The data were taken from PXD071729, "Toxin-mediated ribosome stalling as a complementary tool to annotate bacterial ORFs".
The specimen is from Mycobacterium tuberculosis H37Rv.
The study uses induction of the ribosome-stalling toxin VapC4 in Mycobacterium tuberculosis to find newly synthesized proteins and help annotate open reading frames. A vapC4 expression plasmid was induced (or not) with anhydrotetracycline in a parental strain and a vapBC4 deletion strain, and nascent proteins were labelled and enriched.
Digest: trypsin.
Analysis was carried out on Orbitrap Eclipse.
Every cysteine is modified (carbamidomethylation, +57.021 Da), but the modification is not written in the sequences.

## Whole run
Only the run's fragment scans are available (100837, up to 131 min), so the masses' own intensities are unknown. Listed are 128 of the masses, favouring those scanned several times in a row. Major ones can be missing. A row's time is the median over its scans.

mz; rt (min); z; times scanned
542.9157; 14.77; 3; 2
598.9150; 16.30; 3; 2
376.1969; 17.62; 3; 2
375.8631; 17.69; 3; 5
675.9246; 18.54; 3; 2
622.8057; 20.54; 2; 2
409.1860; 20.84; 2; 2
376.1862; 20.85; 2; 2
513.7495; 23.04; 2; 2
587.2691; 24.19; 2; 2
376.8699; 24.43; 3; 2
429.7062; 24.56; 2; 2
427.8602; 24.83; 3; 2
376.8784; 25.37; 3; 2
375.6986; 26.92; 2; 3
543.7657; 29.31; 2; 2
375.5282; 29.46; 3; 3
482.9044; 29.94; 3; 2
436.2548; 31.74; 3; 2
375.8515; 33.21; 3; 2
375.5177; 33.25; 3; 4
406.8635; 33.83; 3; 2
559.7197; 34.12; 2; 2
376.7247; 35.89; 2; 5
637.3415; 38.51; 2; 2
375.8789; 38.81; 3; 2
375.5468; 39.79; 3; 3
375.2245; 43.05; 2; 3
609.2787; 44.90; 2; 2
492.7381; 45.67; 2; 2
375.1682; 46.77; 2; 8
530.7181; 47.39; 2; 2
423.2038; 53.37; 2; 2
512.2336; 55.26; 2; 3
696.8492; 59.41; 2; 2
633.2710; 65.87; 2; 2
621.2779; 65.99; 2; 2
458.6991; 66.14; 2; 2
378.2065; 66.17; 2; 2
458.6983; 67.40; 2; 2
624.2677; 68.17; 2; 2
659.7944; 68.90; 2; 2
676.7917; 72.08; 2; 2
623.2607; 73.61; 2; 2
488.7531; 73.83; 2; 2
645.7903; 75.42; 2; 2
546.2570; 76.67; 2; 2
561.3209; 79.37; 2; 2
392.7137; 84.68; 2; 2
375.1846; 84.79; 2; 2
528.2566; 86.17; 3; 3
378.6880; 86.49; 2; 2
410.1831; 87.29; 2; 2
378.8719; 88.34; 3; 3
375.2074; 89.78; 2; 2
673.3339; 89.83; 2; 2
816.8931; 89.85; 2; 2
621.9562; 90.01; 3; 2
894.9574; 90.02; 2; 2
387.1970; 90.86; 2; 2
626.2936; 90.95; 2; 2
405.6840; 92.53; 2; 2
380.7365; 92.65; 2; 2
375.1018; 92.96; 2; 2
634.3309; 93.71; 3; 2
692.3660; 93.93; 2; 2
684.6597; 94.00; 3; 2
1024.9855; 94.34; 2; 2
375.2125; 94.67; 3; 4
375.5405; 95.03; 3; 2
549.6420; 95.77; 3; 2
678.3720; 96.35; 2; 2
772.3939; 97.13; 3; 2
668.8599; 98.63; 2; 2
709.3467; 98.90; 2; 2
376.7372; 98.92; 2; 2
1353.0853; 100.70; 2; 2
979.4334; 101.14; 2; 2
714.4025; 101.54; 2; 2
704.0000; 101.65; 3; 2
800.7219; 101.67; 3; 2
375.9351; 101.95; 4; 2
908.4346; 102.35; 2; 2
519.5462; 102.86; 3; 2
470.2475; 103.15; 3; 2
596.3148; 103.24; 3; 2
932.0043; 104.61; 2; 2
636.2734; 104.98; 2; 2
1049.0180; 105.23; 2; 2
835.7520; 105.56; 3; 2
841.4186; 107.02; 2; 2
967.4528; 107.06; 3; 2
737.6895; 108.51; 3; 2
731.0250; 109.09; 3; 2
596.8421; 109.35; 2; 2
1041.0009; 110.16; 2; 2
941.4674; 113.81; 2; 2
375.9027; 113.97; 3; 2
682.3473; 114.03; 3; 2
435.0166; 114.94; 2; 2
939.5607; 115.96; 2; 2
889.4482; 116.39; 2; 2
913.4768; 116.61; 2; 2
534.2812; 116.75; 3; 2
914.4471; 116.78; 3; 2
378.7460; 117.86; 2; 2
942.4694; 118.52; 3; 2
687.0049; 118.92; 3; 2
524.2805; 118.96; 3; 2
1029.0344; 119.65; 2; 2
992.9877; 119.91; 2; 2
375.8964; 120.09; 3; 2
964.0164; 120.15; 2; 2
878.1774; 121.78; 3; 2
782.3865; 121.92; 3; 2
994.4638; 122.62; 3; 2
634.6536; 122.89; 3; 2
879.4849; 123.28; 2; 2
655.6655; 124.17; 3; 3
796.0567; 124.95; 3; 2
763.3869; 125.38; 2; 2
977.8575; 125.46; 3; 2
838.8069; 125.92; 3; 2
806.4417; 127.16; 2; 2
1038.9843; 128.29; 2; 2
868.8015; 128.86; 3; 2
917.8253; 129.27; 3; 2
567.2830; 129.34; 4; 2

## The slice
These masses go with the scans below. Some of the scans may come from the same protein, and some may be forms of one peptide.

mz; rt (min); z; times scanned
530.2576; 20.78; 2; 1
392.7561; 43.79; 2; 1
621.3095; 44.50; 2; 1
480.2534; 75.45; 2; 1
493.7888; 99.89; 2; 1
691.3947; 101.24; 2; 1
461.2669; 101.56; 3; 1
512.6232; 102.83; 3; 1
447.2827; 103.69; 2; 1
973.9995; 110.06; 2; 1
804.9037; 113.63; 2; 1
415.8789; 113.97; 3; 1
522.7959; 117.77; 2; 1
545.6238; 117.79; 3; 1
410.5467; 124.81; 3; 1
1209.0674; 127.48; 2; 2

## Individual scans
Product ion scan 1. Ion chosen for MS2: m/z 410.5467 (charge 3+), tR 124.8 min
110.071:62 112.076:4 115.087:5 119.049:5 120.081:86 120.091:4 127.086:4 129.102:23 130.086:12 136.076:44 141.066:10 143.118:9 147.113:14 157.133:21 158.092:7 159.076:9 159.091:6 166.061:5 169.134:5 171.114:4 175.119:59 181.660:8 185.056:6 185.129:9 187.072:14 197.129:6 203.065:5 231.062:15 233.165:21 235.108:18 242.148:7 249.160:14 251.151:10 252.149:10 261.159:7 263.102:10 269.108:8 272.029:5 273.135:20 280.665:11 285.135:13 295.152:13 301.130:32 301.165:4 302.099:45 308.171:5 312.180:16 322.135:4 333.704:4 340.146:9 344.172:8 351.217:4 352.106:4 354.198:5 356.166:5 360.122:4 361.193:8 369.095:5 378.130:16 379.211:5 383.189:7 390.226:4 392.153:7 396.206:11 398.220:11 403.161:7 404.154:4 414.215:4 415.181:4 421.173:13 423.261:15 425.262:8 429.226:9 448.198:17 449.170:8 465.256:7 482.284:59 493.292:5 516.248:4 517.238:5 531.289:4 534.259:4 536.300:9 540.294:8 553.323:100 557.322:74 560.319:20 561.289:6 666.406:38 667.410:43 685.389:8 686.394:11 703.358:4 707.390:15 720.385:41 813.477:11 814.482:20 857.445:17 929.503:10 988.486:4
Candidate: VAAMHYPVWR
Est. probability: 99%
Next best: none found
Peak assignments:
* 175.12 = y(1) +R
* 557.32 = y(4) +PVW
* 720.39 = y(5) +Y
* 857.45 = y(6) +H
* 429.23 = y(6)++
* 988.49 = y(7) +M
* 171.11 = b(2) +VA
* 242.15 = b(3) +A
* 158.09 = y(1)-NH3
* 344.17 = y(2)-NH3
* 540.29 = y(4)-NH3
* 703.36 = y(5)-NH3
* 143.12 = a(2)
* 340.15 = AMH internal
* 110.07 = imm H
* 136.08 = imm Y
* 159.09 = imm W
Looks chimeric with: IADDFLAGLHR (3+, m/z 409.89): b(2) 185.13, y(2) 312.18, b(4) 415.18, y(3) 425.26, y(4) 482.28, y(5) 553.32, y(6) 666.41, y(7) 813.48

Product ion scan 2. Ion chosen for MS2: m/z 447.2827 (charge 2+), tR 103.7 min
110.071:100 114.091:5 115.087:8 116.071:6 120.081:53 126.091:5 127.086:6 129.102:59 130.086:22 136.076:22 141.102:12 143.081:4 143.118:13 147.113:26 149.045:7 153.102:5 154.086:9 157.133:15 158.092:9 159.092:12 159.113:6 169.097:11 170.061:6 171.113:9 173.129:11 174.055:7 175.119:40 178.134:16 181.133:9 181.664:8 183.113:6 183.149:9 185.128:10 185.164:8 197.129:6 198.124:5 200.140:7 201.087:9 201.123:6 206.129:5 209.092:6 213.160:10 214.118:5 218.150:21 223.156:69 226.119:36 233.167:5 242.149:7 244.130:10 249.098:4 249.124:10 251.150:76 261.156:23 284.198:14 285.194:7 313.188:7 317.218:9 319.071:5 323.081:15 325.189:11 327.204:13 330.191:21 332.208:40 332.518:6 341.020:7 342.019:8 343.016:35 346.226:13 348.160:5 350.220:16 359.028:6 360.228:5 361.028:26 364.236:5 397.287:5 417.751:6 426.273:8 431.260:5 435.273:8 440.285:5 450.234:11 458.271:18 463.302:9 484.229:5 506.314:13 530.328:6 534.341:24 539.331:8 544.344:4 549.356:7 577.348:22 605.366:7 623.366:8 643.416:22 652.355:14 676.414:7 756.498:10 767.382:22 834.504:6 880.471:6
Candidate: HLLAAAVAK
Est. probability: 99%
Next best: none found
Peak assignments:
* 147.11 = y(1) +K
* 218.15 = y(2) +A
* 317.22 = y(3) +V
* 530.33 = y(6) +AAA
* 643.42 = y(7) +L
* 756.50 = y(8) +L
* 251.15 = b(2) +HL
* 364.24 = b(3) +L
* 435.27 = b(4) +A
* 506.31 = b(5) +A
* 577.35 = b(6) +A
* 676.41 = b(7) +V
* 129.10 = y(1)-H2O
* 130.09 = y(1)-NH3
* 200.14 = y(2)-H2O
* 201.12 = y(2)-NH3
* 346.23 = b(3)-H2O
* 223.16 = a(2)
* 549.36 = a(6)
* 214.12 = AAA internal
* 242.15 = AAV internal
* 313.19 = AAAV internal
* 327.20 = LAAA internal
* 110.07 = imm H

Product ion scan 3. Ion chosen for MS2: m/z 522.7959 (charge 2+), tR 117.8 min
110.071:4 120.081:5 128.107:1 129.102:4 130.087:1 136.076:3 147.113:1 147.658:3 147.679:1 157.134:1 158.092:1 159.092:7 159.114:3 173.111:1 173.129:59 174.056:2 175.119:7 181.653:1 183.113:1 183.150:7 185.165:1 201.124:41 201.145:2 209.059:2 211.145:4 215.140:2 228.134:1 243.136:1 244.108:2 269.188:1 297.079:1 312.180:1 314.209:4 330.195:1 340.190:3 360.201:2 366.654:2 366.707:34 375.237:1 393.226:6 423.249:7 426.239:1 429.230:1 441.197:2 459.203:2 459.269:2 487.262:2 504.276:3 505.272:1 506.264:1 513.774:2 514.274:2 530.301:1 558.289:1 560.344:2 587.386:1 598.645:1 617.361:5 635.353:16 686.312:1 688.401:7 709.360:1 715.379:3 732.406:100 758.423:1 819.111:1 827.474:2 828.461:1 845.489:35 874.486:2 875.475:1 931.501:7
Candidate: IGWAIESLR
Est. probability: 90%
Next best: none found
Peak assignments:
* 175.12 = y(1) +R
* 375.24 = y(3) +SL
* 504.28 = y(4) +E
* 617.36 = y(5) +I
* 688.40 = y(6) +A
* 874.49 = y(7) +W
* 931.50 = y(8) +G
* 158.09 = y(1)-NH3
* 429.23 = y(7)-NH3++
* 159.09 = imm W
Looks chimeric with: TVLPLEFAR (2+, m/z 523.31): b(2) 201.12, b(3) 314.21, y(3) 393.23, y(5) 635.35, y(6) 732.41, y(7) 845.49

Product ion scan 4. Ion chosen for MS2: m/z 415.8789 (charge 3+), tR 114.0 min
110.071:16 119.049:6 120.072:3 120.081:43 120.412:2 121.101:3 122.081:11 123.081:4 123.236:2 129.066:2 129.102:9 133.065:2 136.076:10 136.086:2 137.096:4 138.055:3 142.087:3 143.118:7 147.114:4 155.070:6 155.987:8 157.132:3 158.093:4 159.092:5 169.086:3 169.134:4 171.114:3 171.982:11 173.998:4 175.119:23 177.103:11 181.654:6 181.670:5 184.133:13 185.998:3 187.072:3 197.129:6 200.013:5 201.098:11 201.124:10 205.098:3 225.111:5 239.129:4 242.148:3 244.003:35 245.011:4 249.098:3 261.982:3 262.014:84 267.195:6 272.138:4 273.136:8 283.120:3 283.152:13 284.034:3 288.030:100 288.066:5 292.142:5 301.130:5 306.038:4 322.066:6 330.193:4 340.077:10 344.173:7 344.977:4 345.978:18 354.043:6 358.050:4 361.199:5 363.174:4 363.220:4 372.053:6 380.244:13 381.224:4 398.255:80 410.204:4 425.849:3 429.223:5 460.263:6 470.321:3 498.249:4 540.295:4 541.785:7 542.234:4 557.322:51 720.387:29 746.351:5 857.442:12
Against scan 1, the neutral mass is about 16.00 Da heavier. Shared peaks include that scan's b(2), b(3), y(1), y(4), y(5), y(6) and y(6)++.
Candidate: VAAM(ox)HYPVWR
Est. probability: 99%
Next best: none found
Peak assignments:
* 175.12 = y(1) +R
* 361.20 = y(2) +W
* 460.26 = y(3) +V
* 557.32 = y(4) +P
* 720.39 = y(5) +Y
* 857.44 = y(6) +H
* 429.22 = y(6)++
* 171.11 = b(2) +VA
* 242.15 = b(3) +A
* 158.09 = y(1)-NH3
* 344.17 = y(2)-NH3
* 540.30 = y(4)-NH3
* 143.12 = a(2)
* 410.20 = precursor-NH3+++
* 110.07 = imm H
* 136.08 = imm Y
* 159.09 = imm W

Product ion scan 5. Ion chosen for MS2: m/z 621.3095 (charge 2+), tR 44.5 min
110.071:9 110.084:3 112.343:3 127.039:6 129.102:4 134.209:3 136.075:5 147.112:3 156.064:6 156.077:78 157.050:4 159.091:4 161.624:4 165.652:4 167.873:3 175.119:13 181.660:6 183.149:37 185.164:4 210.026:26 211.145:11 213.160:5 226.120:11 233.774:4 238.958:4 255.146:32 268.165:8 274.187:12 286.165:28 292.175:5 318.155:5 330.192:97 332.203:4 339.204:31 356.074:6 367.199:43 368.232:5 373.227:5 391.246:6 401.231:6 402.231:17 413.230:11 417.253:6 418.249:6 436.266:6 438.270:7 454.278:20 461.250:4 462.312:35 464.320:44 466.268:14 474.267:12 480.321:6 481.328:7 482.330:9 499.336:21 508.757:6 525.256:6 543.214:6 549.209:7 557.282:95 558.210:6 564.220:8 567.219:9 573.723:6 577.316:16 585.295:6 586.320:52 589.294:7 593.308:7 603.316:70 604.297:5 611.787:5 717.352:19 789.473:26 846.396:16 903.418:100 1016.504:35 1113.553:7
Candidate: GAPLGEQDAEVR
Est. probability: 99%
Next best: none found
Peak assignments:
* 175.12 = y(1) +R
* 274.19 = y(2) +V
* 474.27 = y(4) +AE
* 589.29 = y(5) +D
* 717.35 = y(6) +Q
* 846.40 = y(7) +E
* 903.42 = y(8) +G
* 1016.50 = y(9) +L
* 508.76 = y(9)++
* 1113.55 = y(10) +P
* 557.28 = y(10)++
* 226.12 = b(3) +GAP
* 339.20 = b(4) +L
* 268.17 = PLG internal

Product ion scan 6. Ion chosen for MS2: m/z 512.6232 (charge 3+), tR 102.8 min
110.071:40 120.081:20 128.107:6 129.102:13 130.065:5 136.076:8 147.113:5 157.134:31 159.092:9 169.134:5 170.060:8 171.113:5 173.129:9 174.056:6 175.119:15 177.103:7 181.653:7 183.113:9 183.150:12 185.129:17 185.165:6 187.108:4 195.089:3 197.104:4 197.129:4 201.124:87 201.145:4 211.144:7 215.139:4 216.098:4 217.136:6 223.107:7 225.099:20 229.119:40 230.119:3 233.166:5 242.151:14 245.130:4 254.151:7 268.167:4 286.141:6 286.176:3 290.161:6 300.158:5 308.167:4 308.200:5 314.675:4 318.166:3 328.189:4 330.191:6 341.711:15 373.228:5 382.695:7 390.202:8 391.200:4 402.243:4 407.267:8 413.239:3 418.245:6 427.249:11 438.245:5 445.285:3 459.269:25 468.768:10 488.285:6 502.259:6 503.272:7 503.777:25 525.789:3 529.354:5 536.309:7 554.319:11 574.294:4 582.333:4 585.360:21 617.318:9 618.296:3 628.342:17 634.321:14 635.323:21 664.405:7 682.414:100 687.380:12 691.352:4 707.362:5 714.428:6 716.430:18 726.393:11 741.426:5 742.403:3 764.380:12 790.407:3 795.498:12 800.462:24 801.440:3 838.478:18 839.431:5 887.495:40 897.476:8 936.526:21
Candidate: VTALTNPLSGHGAAVK
Est. probability: 90%
Next best: none found
Peak assignments:
* 147.11 = y(1) +K
* 582.33 = y(6)
* 726.39 = y(8) +SG
* 936.53 = y(10) +PL
* 468.77 = y(10)++
* 525.79 = y(11)++ +N
* 201.12 = b(2) +VT
* 129.10 = y(1)-H2O
* 183.11 = b(2)-H2O
* 254.15 = b(3)-H2O
* 173.13 = a(2)
* 110.07 = imm H
Looks chimeric with: HSLIDGINR (2+, m/z 512.78): y(1) 175.12, b(2) 225.10, y(4) 459.27, y(5) 574.29, y(6) 687.38, y(7) 800.46, y(8) 887.50

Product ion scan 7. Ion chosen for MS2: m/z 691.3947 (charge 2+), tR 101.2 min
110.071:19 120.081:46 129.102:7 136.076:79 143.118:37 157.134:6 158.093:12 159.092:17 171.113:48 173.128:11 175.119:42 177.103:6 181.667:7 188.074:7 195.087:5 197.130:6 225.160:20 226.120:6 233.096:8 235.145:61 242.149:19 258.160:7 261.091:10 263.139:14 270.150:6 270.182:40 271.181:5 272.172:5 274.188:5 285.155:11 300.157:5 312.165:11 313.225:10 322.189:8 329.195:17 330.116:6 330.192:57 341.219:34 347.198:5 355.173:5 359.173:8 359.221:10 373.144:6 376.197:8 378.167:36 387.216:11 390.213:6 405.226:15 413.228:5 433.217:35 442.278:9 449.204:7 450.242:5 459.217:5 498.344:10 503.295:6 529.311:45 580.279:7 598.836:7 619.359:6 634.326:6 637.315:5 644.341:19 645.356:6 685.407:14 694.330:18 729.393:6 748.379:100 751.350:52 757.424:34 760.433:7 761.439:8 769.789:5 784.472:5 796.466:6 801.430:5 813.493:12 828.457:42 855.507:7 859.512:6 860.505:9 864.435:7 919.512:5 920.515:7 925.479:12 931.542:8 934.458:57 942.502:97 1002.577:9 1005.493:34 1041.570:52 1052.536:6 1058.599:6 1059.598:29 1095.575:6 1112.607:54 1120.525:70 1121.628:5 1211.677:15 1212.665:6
Candidate: VAVAVNALDSIGPR
Est. probability: 99%
Next best: none found
Peak assignments:
* 175.12 = y(1) +R
* 272.17 = y(2) +P
* 329.20 = y(3) +G
* 442.28 = y(4) +I
* 529.31 = y(5) +S
* 644.34 = y(6) +D
* 757.42 = y(7) +L
* 828.46 = y(8) +A
* 942.50 = y(9) +N
* 1041.57 = y(10) +V
* 1112.61 = y(11) +A
* 1211.68 = y(12) +V
* 171.11 = b(2) +VA
* 270.18 = b(3) +V
* 341.22 = b(4) +A
* 158.09 = y(1)-NH3
* 312.17 = y(3)-NH3
* 925.48 = y(9)-NH3
* 1095.58 = y(11)-NH3
* 143.12 = a(2)
* 313.23 = a(4)
* 242.15 = AVA internal
* 285.16 = AVN internal
* 300.16 = ALD internal
Looks chimeric with: YVDAWGGMIQSR (2+, m/z 691.83): b(2) 263.14, b(3) 378.17, y(3) 390.21, b(4) 449.20, y(4) 503.30, y(7) 748.38, y(8) 934.46, y(9) 1005.49, y(10) 1120.53

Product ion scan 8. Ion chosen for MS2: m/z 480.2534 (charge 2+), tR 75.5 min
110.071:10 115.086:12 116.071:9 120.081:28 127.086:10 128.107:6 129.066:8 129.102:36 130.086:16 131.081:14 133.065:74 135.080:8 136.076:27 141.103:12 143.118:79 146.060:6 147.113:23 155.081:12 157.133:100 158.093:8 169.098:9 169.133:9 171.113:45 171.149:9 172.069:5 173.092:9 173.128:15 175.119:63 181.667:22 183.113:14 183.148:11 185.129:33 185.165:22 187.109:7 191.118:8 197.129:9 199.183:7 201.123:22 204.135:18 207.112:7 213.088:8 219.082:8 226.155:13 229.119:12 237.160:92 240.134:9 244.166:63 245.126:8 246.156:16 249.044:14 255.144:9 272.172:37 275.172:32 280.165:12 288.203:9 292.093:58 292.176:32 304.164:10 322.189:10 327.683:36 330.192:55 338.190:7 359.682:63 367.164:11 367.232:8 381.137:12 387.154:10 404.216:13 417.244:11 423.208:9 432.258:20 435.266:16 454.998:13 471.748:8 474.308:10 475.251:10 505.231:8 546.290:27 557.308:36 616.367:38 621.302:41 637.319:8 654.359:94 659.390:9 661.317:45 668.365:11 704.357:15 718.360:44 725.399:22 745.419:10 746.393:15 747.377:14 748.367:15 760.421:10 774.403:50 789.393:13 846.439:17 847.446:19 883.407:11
Candidate: GLAPGM(ox)LER
Est. probability: 99%
Next best: none found
Peak assignments:
* 175.12 = y(1) +R
* 304.16 = y(2) +E
* 417.24 = y(3) +L
* 621.30 = y(5) +GM(ox)
* 718.36 = y(6) +P
* 359.68 = y(6)++
* 789.39 = y(7) +A
* 171.11 = b(2) +GL
* 158.09 = y(1)-NH3
* 557.31 = y(5)-CH4SO
* 654.36 = y(6)-CH4SO
* 327.68 = y(6)-CH4SO++
* 725.40 = y(7)-CH4SO
* 143.12 = a(2)

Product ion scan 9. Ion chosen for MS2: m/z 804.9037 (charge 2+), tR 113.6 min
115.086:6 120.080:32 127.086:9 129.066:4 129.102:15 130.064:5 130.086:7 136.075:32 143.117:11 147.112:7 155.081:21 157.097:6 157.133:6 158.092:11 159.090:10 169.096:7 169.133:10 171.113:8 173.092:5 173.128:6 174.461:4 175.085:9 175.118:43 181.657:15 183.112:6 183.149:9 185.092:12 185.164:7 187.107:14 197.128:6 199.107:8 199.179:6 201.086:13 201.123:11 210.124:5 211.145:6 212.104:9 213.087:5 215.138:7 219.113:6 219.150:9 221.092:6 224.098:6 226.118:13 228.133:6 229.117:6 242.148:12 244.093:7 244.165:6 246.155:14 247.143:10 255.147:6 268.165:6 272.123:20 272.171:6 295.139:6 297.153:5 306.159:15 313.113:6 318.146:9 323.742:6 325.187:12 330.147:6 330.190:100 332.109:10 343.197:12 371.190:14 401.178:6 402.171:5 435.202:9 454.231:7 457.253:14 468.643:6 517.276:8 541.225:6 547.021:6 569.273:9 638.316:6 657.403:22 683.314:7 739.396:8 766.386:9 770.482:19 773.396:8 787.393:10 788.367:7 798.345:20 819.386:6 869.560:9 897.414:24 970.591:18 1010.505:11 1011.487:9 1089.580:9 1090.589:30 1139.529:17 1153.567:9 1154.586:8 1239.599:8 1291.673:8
Candidate: GVDVVEIVGGDAHDAR
Est. probability: 99%
Next best: none found
Peak assignments:
* 175.12 = y(1) +R
* 246.16 = y(2) +A
* 569.27 = y(5) +AHD
* 798.35 = y(8) +GGD
* 897.41 = y(9) +V
* 1010.51 = y(10) +I
* 1139.53 = y(11) +E
* 157.10 = b(2) +GV
* 272.12 = b(3) +D
* 371.19 = b(4) +V
* 158.09 = y(1)-NH3
* 129.10 = a(2)
* 343.20 = a(4)

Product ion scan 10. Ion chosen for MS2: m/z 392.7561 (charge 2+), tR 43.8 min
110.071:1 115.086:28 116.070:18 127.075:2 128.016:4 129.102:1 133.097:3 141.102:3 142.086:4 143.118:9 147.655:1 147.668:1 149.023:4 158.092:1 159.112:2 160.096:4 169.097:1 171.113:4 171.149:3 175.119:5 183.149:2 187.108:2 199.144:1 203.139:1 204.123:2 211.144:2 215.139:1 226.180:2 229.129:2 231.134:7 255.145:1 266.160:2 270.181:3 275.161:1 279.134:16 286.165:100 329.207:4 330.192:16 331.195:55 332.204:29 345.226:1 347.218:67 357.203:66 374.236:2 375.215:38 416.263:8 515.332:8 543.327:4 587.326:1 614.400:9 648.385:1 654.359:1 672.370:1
Candidate: AVVVAVAR
Est. probability: 90%
Next best: none found
Peak assignments:
* 175.12 = y(1) +R
* 345.23 = y(3) +VA
* 416.26 = y(4) +A
* 515.33 = y(5) +V
* 614.40 = y(6) +V
* 171.11 = b(2) +AV
* 270.18 = b(3) +V
* 158.09 = y(1)-NH3
* 229.13 = y(2)-NH3
* 143.12 = a(2)

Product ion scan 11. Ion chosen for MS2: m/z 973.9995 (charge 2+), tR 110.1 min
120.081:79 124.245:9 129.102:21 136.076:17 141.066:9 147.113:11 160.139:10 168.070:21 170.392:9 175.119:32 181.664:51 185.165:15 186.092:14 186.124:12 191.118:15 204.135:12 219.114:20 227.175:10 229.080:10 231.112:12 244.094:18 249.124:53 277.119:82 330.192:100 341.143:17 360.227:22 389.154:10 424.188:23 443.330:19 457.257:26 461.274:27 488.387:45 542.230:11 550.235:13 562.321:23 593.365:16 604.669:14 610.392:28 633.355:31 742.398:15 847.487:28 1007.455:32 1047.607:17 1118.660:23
Candidate: FEFANGYATVTIATTGVGK
Est. probability: 99%
Next best: none found
Peak assignments:
* 147.11 = y(1) +K
* 204.14 = y(2) +G
* 360.23 = y(4) +GV
* 461.27 = y(5) +T
* 562.32 = y(6) +T
* 633.36 = y(7) +A
* 847.49 = y(9) +TI
* 1047.61 = y(11) +TV
* 277.12 = b(2) +FE
* 424.19 = b(3) +F
* 129.10 = y(1)-H2O
* 186.12 = y(2)-H2O
* 249.12 = a(2)
* 191.12 = FA-CO internal
* 219.11 = FA internal
* 120.08 = imm F
* 136.08 = imm Y

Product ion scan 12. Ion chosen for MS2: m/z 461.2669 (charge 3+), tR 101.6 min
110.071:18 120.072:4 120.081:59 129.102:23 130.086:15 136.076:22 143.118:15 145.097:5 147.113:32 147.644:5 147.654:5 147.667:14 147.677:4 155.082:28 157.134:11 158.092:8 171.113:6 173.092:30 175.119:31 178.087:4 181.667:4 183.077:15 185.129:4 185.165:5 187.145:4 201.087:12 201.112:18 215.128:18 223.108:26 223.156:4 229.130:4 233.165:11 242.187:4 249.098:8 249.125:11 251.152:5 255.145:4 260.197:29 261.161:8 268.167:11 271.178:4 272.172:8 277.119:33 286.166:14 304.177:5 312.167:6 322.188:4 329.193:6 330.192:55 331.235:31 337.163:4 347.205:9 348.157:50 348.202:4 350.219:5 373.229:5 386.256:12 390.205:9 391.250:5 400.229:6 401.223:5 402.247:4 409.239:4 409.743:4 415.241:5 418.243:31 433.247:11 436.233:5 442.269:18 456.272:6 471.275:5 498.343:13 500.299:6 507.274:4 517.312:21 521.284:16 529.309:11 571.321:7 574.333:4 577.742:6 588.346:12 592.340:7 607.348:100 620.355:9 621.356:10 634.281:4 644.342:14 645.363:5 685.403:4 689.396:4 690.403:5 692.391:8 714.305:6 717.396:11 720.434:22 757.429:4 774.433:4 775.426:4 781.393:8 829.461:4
Same neutral mass as scan 7, at another charge and at about the same time. Recurring here: scan 7's b(2), y(1), y(2), y(3), y(5), y(6) and y(7).
Candidate: VAVAVNALDSIGPR
Est. probability: 99%
Next best: none found
Peak assignments:
* 175.12 = y(1) +R
* 272.17 = y(2) +P
* 329.19 = y(3) +G
* 529.31 = y(5) +SI
* 644.34 = y(6) +D
* 757.43 = y(7) +L
* 521.28 = y(10)++ +VNA
* 171.11 = b(2) +VA
* 158.09 = y(1)-NH3
* 255.15 = y(2)-NH3
* 312.17 = y(3)-NH3
* 720.43 = b(8)-H2O
* 143.12 = a(2)
* 242.19 = a(3)
* 268.17 = IGP internal
Looks chimeric with: ALHGAAVATAVATAR (3+, m/z 460.60): b(2) 185.13, b(3) 322.19, y(3) 347.21, y(4) 418.24, y(5) 517.31, y(6) 588.35, b(7) 620.36, y(7) 689.40

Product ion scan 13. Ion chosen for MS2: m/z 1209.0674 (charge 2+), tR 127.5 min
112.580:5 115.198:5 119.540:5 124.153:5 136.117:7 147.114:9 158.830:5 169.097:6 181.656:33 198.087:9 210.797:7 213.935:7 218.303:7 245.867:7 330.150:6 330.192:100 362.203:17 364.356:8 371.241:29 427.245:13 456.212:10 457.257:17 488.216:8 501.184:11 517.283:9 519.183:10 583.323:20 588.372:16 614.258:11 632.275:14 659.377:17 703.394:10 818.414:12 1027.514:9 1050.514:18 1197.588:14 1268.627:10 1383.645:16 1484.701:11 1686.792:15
Candidate: GDGSAMLVTTTDAFTMDDLLSGAK
Est. probability: 99%
Next best: none found
Peak assignments:
* 147.11 = y(1) +K
* 362.20 = y(4) +SGA
* 588.37 = y(6) +LL
* 703.39 = y(7) +D
* 818.41 = y(8) +D
* 1050.51 = y(10) +TM
* 1197.59 = y(11) +F
* 1268.63 = y(12) +A
* 1383.65 = y(13) +D
* 1484.70 = y(14) +T
* 1686.79 = y(16) +TT
* 519.18 = b(6)
* 632.28 = b(7) +L
* 501.18 = b(6)-H2O
* 614.26 = b(7)-H2O

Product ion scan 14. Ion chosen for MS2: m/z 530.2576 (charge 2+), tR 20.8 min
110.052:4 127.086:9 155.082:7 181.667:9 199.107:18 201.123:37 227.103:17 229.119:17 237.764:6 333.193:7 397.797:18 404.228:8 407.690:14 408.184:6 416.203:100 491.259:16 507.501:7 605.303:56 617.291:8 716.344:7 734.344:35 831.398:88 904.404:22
Candidate: VEPENSASAR
Est. probability: 99%
Next best: none found
Peak assignments:
* 333.19 = y(3) +SAR
* 404.23 = y(4) +A
* 491.26 = y(5) +S
* 605.30 = y(6) +N
* 734.34 = y(7) +E
* 831.40 = y(8) +P
* 416.20 = y(8)++
* 229.12 = b(2) +VE
* 407.69 = y(8)-NH3++
* 201.12 = a(2)
* 199.11 = EP-CO internal
* 227.10 = EP internal

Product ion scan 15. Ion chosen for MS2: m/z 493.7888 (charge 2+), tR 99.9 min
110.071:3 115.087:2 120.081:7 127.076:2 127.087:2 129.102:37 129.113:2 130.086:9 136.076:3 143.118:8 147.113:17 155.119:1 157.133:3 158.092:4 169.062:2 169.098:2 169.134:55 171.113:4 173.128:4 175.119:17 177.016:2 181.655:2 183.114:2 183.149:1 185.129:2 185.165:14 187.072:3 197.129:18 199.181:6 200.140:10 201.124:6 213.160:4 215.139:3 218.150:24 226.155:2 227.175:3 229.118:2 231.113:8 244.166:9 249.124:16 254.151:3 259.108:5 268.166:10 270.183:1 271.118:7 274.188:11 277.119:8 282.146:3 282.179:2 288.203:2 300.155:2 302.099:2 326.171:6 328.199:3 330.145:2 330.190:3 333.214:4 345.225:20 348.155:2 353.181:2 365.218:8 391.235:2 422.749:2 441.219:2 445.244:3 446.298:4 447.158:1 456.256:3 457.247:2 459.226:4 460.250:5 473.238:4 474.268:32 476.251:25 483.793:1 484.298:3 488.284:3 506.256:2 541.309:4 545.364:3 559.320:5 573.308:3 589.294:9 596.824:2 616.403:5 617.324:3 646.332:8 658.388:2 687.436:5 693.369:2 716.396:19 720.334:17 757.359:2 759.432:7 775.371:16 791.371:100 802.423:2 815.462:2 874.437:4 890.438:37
Candidate: AAKPIDFPK
Est. probability: 90%
Next best: none found
Peak assignments:
* 147.11 = y(1) +K
* 244.17 = y(2) +P
* 391.24 = y(3) +F
* 506.26 = y(4) +D
* 716.40 = y(6) +PI
* 422.75 = y(7)++ +K
* 129.10 = y(1)-H2O
* 130.09 = y(1)-NH3
* 226.16 = y(2)-H2O
* 254.15 = b(3)-NH3
* 115.09 = a(2)
* 120.08 = imm F
Looks chimeric with: EGLAAVISVK (2+, m/z 493.80): b(2) 187.07, b(3) 300.16, y(3) 333.21, y(4) 446.30, y(5) 545.36, y(6) 616.40, y(7) 687.44

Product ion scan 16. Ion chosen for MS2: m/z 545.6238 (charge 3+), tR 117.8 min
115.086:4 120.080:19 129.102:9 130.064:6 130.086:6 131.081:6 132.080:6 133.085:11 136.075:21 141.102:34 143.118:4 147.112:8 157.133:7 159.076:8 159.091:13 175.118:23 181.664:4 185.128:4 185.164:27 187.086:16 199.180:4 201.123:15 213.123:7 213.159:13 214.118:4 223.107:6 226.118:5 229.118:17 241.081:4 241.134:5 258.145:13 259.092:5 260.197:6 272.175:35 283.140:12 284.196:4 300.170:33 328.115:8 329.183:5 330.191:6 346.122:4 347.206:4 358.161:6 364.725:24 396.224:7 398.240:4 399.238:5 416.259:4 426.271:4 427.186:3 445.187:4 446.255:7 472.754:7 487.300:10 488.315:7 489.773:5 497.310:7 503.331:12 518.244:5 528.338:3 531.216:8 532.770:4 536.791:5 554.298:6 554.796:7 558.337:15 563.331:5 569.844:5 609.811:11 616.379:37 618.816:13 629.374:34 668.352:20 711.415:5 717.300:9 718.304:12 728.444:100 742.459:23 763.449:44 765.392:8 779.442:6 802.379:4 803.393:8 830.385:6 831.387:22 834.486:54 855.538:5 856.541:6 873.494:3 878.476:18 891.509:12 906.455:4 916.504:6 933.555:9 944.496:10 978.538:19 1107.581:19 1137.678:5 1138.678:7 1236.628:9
Candidate: LWVEESYPQSLKR
Est. probability: 99%
Next best: none found
Peak assignments:
* 175.12 = y(1) +R
* 503.33 = y(4) +SLK
* 728.44 = y(6) +PQ
* 364.73 = y(6)++
* 891.51 = y(7) +Y
* 446.26 = y(7)++
* 978.54 = y(8) +S
* 489.77 = y(8)++
* 1107.58 = y(9) +E
* 554.30 = y(9)++
* 1236.63 = y(10) +E
* 618.82 = y(10)++
* 668.35 = y(11)++ +V
* 300.17 = b(2) +LW
* 399.24 = b(3) +V
* 711.42 = y(6)-NH3
* 873.49 = y(7)-H2O
* 609.81 = y(10)-H2O++
* 272.18 = a(2)
* 329.18 = QSL internal
* 358.16 = VEE internal
* 136.08 = imm Y
* 159.09 = imm W
* 554.80 = y(9)++ iso1
Looks chimeric with: LVAAAAPGQILAAAQLR (3+, m/z 545.33): b(2) 213.16, b(3) 284.20, b(5) 426.27, y(4) 487.30, b(6) 497.31, y(5) 558.34, y(6) 629.37, y(7) 742.46, b(9) 779.44, y(8) 855.54, y(11) 1137.68

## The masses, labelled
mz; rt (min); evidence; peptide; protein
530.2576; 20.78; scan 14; VEPENSASAR; Bifunctional AAC/APH (O05841)
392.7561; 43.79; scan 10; AVVVAVAR; Rv0547c
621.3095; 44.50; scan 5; GAPLGEQDAEVR; Bifunctional AAC/APH (O05841)
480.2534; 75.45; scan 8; GLAPGM(ox)LER; Rv0547c
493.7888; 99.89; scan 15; AAKPIDFPK; Rv2775
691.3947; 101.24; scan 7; VAVAVNALDSIGPR; Rv0547c
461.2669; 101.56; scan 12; VAVAVNALDSIGPR; Rv0547c
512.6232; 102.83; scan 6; VTALTNPLSGHGAAVK; dagK
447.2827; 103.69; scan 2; HLLAAAVAK; dagK
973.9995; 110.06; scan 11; FEFANGYATVTIATTGVGK; sodC
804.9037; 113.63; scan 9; GVDVVEIVGGDAHDAR; dagK
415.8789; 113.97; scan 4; VAAM(ox)HYPVWR; Rv2775
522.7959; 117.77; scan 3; IGWAIESLR; Bifunctional AAC/APH (O05841)
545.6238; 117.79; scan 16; LWVEESYPQSLKR; Rv2775
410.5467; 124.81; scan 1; VAAMHYPVWR; Rv2775
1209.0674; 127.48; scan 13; GDGSAMLVTTTDAFTMDDLLSGAK; sodC

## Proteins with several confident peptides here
- Scans 1, 4, 15 and 16: 3 peptides of Probable N-acetyltransferase Rv2775 (Rv2775, O33317). These scans cover residues 10-28 and 48-60 of its 174 residues.
- Scans 2, 6 and 9: 3 peptides of Diacylglycerol kinase (dagK, P9WP29). These scans cover residues 14-29 and 42-66 of its 309 residues.
- Scans 3, 5 and 14: 3 peptides of Bifunctional AAC/APH (Rv3225c, O05841). These scans cover residues 136-145, 231-239 and 320-331 of its 474 residues.
- Scans 7, 8, 10 and 12: 3 peptides of Fatty acyl-CoA reductase Rv0547c (Rv0547c, O06413). These scans cover residues 65-72, 160-168 and 266-279 of its 294 residues.
- Scans 11 and 13: 2 peptides of Superoxide dismutase [Cu-Zn] (sodC, P9WGE9). These scans cover residues 89-107 and 166-189 of its 240 residues.